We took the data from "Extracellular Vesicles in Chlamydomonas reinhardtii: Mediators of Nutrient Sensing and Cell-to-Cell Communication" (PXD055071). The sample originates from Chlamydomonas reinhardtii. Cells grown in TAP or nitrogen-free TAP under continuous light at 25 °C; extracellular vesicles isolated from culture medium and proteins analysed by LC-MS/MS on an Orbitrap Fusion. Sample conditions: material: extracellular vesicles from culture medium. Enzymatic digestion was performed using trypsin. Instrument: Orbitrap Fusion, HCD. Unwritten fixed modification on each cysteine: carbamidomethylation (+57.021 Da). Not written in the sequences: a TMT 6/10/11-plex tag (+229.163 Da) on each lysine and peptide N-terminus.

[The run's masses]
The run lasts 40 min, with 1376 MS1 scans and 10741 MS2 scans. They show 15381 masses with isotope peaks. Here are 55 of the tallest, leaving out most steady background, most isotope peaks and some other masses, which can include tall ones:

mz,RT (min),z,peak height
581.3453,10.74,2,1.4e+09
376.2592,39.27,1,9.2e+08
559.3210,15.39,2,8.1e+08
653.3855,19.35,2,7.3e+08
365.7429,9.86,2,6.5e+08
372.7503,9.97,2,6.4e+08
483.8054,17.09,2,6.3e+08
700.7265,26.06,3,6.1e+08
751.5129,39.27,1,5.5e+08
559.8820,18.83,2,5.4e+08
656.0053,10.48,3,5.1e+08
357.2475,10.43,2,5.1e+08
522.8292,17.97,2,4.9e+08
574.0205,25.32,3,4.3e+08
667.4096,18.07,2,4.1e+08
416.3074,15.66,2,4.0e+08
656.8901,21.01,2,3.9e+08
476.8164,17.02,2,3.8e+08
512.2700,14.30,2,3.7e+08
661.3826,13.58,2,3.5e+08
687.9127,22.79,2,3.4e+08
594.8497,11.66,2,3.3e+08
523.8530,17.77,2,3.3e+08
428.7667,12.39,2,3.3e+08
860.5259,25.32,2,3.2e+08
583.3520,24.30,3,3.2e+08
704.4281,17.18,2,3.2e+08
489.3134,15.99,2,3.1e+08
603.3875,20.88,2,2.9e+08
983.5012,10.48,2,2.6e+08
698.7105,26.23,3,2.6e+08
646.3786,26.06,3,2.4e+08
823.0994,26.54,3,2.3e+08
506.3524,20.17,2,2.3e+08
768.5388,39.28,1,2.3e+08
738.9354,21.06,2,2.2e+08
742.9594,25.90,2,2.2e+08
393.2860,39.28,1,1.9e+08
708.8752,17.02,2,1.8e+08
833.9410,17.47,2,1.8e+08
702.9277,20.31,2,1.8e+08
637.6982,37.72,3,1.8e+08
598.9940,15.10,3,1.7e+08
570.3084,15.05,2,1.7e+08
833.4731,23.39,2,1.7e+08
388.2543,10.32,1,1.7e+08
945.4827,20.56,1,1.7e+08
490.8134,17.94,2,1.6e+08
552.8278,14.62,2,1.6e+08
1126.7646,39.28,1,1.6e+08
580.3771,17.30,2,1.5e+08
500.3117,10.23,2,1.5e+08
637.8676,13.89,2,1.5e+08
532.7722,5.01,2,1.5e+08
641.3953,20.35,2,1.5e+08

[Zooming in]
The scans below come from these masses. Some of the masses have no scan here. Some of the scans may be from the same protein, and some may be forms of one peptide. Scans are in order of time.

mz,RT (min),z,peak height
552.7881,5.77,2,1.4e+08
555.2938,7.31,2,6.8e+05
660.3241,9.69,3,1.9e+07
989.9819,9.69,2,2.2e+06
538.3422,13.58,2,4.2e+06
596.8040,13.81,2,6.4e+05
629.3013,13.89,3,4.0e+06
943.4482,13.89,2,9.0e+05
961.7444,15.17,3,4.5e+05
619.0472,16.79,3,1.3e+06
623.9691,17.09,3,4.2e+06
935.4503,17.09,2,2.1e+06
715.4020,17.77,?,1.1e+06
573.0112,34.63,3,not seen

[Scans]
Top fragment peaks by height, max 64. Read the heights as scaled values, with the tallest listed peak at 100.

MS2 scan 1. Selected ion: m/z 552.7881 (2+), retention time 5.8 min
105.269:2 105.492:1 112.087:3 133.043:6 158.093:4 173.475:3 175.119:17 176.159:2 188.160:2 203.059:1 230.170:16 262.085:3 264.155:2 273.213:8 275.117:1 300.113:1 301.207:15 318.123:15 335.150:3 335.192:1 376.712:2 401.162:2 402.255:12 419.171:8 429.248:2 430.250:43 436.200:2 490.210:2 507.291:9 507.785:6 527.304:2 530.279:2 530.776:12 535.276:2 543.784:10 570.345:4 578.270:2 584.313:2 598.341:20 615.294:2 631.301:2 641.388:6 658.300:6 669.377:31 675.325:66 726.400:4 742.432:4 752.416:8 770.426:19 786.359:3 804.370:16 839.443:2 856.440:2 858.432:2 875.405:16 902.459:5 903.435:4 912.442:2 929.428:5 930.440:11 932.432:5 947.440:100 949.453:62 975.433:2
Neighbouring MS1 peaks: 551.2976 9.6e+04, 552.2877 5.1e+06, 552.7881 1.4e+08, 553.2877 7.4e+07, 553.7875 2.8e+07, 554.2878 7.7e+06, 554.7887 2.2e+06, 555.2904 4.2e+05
Likeliest peptide: AEPAATCR, high
From: Kazal-like domain-containing protein (CHLRE_14g632450v5, A0A2K3CYT0)
Ion assignments: [(112.087, "imm(R-NH3)"), (133.043, "imm(C(cam))"), (158.093, "y1-NH3"), (175.119, "y1"), (230.170, "whole tag"), (262.085, "int TC"), (273.213, "a1"), (301.207, "b1"), (318.123, "y2-NH3"), (335.150, "y2"), (402.255, "a2"), (419.171, "y3-NH3"), (430.250, "b2"), (436.200, "y3"), (490.210, "y4-NH3"), (527.304, "b3"), (543.784, "prec-H2O++"), (570.345, "a4"), (578.270, "y5"), (598.341, "b4"), (641.388, "a5"), (658.300, "y6-NH3"), (669.377, "b5"), (675.325, "y6"), (742.432, "a6"), (752.416, "b6-H2O"), (770.426, "b6"), (786.359, "y7-H2O"), (804.370, "y7"), (912.442, "b7-H2O")]

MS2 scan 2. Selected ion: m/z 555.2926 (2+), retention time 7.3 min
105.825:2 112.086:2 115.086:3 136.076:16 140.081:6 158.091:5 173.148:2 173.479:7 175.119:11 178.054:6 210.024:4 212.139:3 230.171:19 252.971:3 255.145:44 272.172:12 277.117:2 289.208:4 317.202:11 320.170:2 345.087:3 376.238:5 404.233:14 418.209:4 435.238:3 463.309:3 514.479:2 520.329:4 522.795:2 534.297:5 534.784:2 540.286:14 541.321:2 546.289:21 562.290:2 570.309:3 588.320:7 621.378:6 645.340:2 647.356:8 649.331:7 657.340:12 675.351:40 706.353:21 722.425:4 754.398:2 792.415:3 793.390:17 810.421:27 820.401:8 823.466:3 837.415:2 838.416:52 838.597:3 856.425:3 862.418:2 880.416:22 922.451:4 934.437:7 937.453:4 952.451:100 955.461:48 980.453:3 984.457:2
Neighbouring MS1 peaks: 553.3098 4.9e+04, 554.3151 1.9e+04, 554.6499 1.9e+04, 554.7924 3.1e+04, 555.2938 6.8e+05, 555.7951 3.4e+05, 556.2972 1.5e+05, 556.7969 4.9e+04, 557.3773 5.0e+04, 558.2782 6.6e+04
Likeliest peptide: SSPSSYPR, high
From: VPS10 domain-containing protein (CHLRE_16g662250v5, A0A2K3CTL8)
Ion assignments: [(112.086, "imm(R-NH3)"), (136.076, "imm(Y)"), (158.091, "y1-NH3"), (175.119, "y1"), (230.171, "whole tag"), (255.145, "y2-NH3"), (272.172, "y2"), (289.208, "a1"), (317.202, "b1"), (376.238, "a2"), (404.233, "b2"), (418.209, "y3-NH3"), (435.238, "y3"), (546.289, "prec-H2O++"), (570.309, "b4-H2O"), (588.320, "b4"), (647.356, "a5"), (657.340, "b5-H2O"), (675.351, "b5"), (706.353, "y6"), (793.390, "y7"), (810.421, "a6"), (820.401, "b6-H2O"), (838.416, "b6")]

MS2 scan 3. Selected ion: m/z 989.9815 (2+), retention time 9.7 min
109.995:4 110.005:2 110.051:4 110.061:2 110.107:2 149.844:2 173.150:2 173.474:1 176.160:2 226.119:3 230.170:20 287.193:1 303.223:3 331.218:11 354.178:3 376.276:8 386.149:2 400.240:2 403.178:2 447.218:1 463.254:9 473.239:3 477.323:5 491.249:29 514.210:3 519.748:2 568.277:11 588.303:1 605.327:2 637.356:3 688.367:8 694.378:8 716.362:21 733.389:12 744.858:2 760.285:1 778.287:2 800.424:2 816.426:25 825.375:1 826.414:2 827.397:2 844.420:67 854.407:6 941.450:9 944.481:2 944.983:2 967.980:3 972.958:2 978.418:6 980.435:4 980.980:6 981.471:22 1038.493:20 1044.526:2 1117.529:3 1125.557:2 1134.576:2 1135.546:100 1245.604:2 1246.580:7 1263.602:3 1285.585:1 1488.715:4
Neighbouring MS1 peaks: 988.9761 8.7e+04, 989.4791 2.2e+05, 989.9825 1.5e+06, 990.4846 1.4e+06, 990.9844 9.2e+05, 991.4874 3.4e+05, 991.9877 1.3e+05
Likeliest peptide: TCPQQPPSCGCTK, high
From: Kazal-like domain-containing protein (CHLRE_14g632450v5, A0A2K3CYT0)
Ion assignments: [(226.119, "int PQ"), (230.170, "whole tag"), (303.223, "a1"), (331.218, "b1"), (354.178, "int PQQ"), (376.276, "y1"), (386.149, "int CPQ"), (463.254, "a2"), (473.239, "b2-H2O"), (477.323, "y2"), (491.249, "b2"), (514.210, "int CPQQ"), (519.748, "y7++"), (568.277, "y8++"), (588.303, "b3"), (637.356, "y3"), (688.367, "a4"), (694.378, "y4"), (716.362, "b4"), (744.858, "y11++"), (816.426, "a5"), (826.414, "b5-H2O"), (827.397, "b5-NH3"), (844.420, "b5"), (854.407, "y5"), (980.980, "prec-H2O++"), (981.471, "prec-NH3++"), (1038.493, "y7"), (1117.529, "y8-H2O"), (1125.557, "b8"), (1135.546, "y8"), (1245.604, "y9-H2O"), (1246.580, "y9-NH3"), (1263.602, "y9"), (1285.585, "b9"), (1488.715, "y11")]

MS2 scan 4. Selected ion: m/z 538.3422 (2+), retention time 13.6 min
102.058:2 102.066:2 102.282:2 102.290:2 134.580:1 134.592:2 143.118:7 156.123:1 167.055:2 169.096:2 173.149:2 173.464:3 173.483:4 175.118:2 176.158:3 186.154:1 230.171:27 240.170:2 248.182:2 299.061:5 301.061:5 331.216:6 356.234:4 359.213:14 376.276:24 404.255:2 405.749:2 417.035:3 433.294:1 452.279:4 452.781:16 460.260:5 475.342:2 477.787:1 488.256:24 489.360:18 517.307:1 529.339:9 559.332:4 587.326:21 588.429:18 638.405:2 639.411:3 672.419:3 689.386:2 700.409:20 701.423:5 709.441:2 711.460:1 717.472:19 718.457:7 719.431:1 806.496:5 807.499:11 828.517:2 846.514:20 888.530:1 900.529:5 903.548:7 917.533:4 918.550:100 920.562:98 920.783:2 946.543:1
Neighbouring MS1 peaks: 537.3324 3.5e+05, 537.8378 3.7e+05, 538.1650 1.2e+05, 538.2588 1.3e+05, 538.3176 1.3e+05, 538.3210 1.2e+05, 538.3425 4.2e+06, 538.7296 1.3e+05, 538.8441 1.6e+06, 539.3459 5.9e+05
Likeliest peptide: not identified

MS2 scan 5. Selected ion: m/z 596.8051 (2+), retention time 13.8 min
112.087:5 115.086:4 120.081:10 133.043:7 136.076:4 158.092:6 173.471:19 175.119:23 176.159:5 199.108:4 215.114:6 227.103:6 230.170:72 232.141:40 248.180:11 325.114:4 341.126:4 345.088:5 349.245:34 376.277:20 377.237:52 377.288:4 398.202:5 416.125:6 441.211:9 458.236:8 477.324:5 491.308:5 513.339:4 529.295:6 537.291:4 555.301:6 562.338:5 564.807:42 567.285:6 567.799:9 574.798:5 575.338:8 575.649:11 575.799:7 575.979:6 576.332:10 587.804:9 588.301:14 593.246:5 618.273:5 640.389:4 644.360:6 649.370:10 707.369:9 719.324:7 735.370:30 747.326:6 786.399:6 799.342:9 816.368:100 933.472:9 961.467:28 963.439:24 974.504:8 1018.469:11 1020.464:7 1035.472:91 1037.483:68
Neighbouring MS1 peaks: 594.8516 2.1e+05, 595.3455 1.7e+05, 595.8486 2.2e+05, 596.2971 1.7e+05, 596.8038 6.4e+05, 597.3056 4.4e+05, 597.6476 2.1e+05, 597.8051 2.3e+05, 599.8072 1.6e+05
Likeliest peptide: FPTCPEGR, high
From: Kazal-like domain-containing protein (CHLRE_14g632450v5, A0A2K3CYT0)
Ion assignments: [(112.087, "imm(R-NH3)"), (120.081, "imm(F)"), (133.043, "imm(C(cam))"), (158.092, "y1-NH3"), (175.119, "y1"), (199.108, "int PT"), (215.114, "y2-NH3"), (227.103, "int PE"), (230.170, "whole tag"), (232.141, "y2"), (349.245, "a1"), (377.237, "b1"), (441.211, "y4-NH3"), (458.236, "y4"), (575.338, "b3"), (587.804, "prec-H2O++"), (618.273, "y5"), (735.370, "b4"), (799.342, "y7-NH3"), (816.368, "y7"), (933.472, "a6"), (961.467, "b6")]

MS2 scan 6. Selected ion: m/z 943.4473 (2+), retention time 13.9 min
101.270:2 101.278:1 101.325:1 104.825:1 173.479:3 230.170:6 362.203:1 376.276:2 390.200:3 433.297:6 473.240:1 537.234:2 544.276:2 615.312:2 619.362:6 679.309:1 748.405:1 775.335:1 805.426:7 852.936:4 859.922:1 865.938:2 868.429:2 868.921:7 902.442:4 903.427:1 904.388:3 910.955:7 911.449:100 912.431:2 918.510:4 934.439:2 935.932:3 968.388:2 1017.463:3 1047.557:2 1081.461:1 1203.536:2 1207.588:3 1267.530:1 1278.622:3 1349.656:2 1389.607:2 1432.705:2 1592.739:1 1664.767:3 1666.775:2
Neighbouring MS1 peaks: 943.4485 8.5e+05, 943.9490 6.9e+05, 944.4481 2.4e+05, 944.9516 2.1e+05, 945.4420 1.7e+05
Likeliest peptide: CM[+15.9949]AACELGEGEGK, high
From: Kazal-like domain-containing protein (CHLRE_14g632450v5, A0A2K3CYT0)
Ion assignments: [(230.170, "whole tag"), (362.203, "a1"), (376.276, "y1"), (390.200, "b1"), (433.297, "y2"), (473.240, "b2-CH4SO"), (537.234, "b2"), (544.276, "b3-CH4SO"), (615.312, "b4-CH4SO"), (619.362, "y4"), (679.309, "b4"), (748.405, "y5"), (805.426, "y6"), (904.388, "b6-CH4SO"), (911.449, "prec-CH4SO++"), (918.510, "y7"), (934.439, "prec-H2O++"), (968.388, "b6"), (1017.463, "b7-CH4SO"), (1047.557, "y8"), (1081.461, "b7"), (1203.536, "b9-CH4SO"), (1207.588, "y9"), (1267.530, "b9"), (1278.622, "y10"), (1349.656, "y11"), (1389.607, "b11-CH4SO")]

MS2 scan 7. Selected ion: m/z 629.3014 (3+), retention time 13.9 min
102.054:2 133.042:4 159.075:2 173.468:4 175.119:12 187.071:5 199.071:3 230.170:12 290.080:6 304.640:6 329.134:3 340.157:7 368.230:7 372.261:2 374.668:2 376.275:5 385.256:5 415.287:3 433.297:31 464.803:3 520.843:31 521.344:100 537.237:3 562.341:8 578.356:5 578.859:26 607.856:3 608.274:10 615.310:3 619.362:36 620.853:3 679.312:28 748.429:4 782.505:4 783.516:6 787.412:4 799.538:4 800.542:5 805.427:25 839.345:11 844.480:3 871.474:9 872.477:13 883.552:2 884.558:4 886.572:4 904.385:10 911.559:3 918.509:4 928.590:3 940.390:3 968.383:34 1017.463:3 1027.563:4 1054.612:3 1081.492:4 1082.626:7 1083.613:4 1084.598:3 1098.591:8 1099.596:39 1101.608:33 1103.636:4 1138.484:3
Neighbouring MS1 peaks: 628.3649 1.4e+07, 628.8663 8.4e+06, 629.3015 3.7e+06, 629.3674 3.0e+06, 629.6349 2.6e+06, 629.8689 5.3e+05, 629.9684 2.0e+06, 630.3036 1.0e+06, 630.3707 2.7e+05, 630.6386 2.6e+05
Same neutral mass as scan 6, at another charge and at about the same time. Shared peaks include scan 6's b2, b4, b6, y1, y2, y4, y6 and y7.
Likeliest peptide: CM[+15.9949]AACELGEGEGK, high
From: Kazal-like domain-containing protein (CHLRE_14g632450v5, A0A2K3CYT0)
Ion assignments: [(102.054, "imm(E)"), (133.042, "imm(C(cam))"), (230.170, "whole tag"), (376.275, "y1"), (415.287, "y2-H2O"), (433.297, "y2"), (537.237, "b2"), (562.341, "y3"), (608.274, "b3"), (615.310, "b4-CH4SO"), (619.362, "y4"), (679.312, "b4"), (787.412, "y6-H2O"), (805.427, "y6"), (839.345, "b5"), (904.385, "b6-CH4SO"), (918.509, "y7"), (940.390, "a6"), (968.383, "b6"), (1138.484, "b8")]

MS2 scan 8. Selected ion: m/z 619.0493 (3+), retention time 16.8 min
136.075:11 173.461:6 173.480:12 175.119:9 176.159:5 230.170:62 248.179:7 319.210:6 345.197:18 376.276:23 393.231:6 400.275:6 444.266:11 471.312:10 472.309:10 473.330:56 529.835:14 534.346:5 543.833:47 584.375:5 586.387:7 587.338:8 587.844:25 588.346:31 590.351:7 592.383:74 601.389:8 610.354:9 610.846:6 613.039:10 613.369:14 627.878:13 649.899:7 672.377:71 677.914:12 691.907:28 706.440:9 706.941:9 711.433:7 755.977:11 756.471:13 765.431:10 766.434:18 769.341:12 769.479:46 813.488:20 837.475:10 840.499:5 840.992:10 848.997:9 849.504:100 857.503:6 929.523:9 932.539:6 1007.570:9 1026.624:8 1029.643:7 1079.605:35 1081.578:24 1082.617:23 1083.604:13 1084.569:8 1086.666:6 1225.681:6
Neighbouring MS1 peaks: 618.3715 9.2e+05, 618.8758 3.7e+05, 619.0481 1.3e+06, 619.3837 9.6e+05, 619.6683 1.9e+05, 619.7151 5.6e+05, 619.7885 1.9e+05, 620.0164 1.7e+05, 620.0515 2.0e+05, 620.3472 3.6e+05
Likeliest peptide: DVLDGKPAQPK, high
From: aspartate-semialdehyde dehydrogenase (CHLRE_09g389689v5, A8J173)
Ion assignments: [(230.170, "whole tag"), (345.197, "b1"), (376.276, "y1"), (444.266, "b2"), (473.330, "y2"), (543.833, "b6++"), (592.383, "y7++"), (601.389, "y3"), (613.039, "prec-H2O+++"), (613.369, "prec-NH3+++"), (627.878, "b8++"), (649.899, "y8++"), (672.377, "b4"), (691.907, "b9++"), (706.440, "y9++"), (706.941, "y9++ iso1"), (755.977, "y10++"), (756.471, "y10++ iso1"), (769.479, "y5"), (1086.666, "b6")]

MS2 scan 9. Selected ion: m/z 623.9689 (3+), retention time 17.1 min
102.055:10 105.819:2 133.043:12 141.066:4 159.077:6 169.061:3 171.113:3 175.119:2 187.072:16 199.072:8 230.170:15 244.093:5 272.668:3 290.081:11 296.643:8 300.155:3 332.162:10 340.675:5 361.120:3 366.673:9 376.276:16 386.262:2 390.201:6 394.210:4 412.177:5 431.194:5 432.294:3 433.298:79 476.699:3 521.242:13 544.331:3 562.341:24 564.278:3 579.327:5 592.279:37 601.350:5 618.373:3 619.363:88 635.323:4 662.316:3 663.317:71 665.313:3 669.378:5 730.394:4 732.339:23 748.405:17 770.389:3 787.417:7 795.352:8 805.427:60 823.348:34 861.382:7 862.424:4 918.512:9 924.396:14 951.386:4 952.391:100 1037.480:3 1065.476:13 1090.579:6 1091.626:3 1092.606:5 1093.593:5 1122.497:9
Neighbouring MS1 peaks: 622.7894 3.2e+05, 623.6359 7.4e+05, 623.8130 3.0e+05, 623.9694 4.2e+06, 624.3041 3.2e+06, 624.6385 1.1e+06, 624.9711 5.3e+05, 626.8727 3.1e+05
Against scan 6, the neutral mass is about 16.00 Da lighter. Shared peaks include scan 6's b1, y1, y2, y4, y5, y6 and y7. Shifted by that mass: that scan's b2 to 521.242, b4 to 663.317, b6 to 952.391, b7 to 1065.476.
Likeliest peptide: CMAACELGEGEGK, high
From: Kazal-like domain-containing protein (CHLRE_14g632450v5, A0A2K3CYT0)
Ion assignments: [(102.055, "imm(E)"), (133.043, "imm(C(cam))"), (159.077, "int GE-CO"), (169.061, "int GE-H2O"), (171.113, "int LG"), (187.072, "int GE"), (230.170, "whole tag"), (244.093, "int GEG"), (272.668, "y3-H2O++"), (290.081, "int CE"), (300.155, "int ELG"), (361.120, "int ACE"), (376.276, "y1"), (390.201, "b1"), (394.210, "y6-H2O++"), (433.298, "y2"), (521.242, "b2"), (544.331, "y3-H2O"), (562.341, "y3"), (592.279, "b3"), (601.350, "y4-H2O"), (619.363, "y4"), (635.323, "a4"), (663.317, "b4"), (730.394, "y5-H2O"), (732.339, "y12-NH3++"), (748.405, "y5"), (787.417, "y6-H2O"), (795.352, "a5"), (805.427, "y6"), (823.348, "b5"), (918.512, "y7"), (924.396, "a6"), (952.391, "b6"), (1037.480, "a7"), (1065.476, "b7"), (1122.497, "b8")]

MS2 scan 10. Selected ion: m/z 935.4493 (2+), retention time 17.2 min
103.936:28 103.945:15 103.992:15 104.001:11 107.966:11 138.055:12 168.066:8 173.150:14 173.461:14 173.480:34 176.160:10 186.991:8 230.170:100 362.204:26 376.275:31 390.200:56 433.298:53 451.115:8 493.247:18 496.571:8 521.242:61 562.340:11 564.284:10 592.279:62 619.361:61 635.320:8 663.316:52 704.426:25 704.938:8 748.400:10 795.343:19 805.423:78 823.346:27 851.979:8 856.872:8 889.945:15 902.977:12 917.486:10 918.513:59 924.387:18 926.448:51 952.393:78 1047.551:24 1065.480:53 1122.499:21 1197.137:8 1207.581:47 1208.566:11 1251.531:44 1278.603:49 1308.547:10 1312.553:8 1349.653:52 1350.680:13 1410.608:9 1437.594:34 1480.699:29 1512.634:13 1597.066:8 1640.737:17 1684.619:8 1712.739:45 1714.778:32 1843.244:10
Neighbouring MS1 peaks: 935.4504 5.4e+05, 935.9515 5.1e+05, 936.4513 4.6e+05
The same neutral mass as scan 9, in a different charge state and at about the same time. Shared peaks include scan 9's b8, y1, y2, y3, y4, y5, y6 and y7.
Likeliest peptide: CMAACELGEGEGK, high
From: Kazal-like domain-containing protein (CHLRE_14g632450v5, A0A2K3CYT0)
Ion assignments: [(230.170, "whole tag"), (362.204, "a1"), (376.275, "y1"), (390.200, "b1"), (433.298, "y2"), (493.247, "a2"), (521.242, "b2"), (562.340, "y3"), (564.284, "a3"), (592.279, "b3"), (619.361, "y4"), (635.320, "a4"), (663.316, "b4"), (748.400, "y5"), (805.423, "y6"), (823.346, "b5"), (918.513, "y7"), (924.387, "a6"), (926.448, "prec-H2O++"), (952.393, "b6"), (1047.551, "y8"), (1065.480, "b7"), (1122.499, "b8"), (1207.581, "y9"), (1251.531, "b9"), (1278.603, "y10"), (1308.547, "b10"), (1349.653, "y11"), (1437.594, "b11"), (1480.699, "y12")]

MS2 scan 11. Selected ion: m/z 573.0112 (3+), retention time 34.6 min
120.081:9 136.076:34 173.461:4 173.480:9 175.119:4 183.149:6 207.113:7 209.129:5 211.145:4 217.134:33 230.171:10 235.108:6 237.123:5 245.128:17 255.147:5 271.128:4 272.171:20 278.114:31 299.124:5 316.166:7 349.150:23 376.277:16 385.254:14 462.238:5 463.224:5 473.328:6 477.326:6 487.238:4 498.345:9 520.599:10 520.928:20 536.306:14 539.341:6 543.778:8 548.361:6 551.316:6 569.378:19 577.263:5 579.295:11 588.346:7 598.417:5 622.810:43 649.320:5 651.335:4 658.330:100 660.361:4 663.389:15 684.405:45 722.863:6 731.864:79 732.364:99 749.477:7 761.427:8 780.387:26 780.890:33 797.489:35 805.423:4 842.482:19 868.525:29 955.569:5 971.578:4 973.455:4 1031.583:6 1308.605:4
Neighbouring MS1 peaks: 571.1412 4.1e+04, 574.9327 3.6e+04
Likeliest peptide: LEALGELVDATK, fairly high
From: Uncharacterized protein (CHLRE_03g197350v5, A0A2K3DYR4)
Ion assignments: [(230.171, "whole tag"), (376.277, "y1"), (477.326, "y2"), (548.361, "y3"), (663.389, "y4"), (842.482, "b6"), (955.569, "b7")]

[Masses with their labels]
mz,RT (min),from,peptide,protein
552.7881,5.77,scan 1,AEPAATCR,Kazal-like domain-containing protein (A0A2K3CYT0)
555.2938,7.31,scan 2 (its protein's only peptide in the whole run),SSPSSYPR,VPS10 domain-containing protein (A0A2K3CTL8) (rests on one peptide)
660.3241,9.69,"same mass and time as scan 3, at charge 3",TCPQQPPSCGCTK,Kazal-like domain-containing protein (A0A2K3CYT0)
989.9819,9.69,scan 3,TCPQQPPSCGCTK,Kazal-like domain-containing protein (A0A2K3CYT0)
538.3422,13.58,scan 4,not assigned,-
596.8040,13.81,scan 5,FPTCPEGR,Kazal-like domain-containing protein (A0A2K3CYT0)
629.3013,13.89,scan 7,CM[+15.9949]AACELGEGEGK,Kazal-like domain-containing protein (A0A2K3CYT0)
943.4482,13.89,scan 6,CM[+15.9949]AACELGEGEGK,Kazal-like domain-containing protein (A0A2K3CYT0)
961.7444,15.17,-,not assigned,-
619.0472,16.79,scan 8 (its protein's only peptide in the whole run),DVLDGKPAQPK,aspartate-semialdehyde dehydrogenase (A8J173) (rests on one peptide)
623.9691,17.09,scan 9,CMAACELGEGEGK,Kazal-like domain-containing protein (A0A2K3CYT0)
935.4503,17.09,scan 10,CMAACELGEGEGK,Kazal-like domain-containing protein (A0A2K3CYT0)
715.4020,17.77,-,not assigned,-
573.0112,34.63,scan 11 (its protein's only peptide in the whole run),LEALGELVDATK,Uncharacterized protein (A0A2K3DYR4) (rests on one peptide)

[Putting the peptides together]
- Scans 1, 3, 5, 6, 7, 9 and 10: 4 peptides of Kazal-like domain-containing protein (CHLRE_14g632450v5, A0A2K3CYT0). These scans cover residues 208-215, 238-245, 754-766 and 784-796 of its 1054 residues.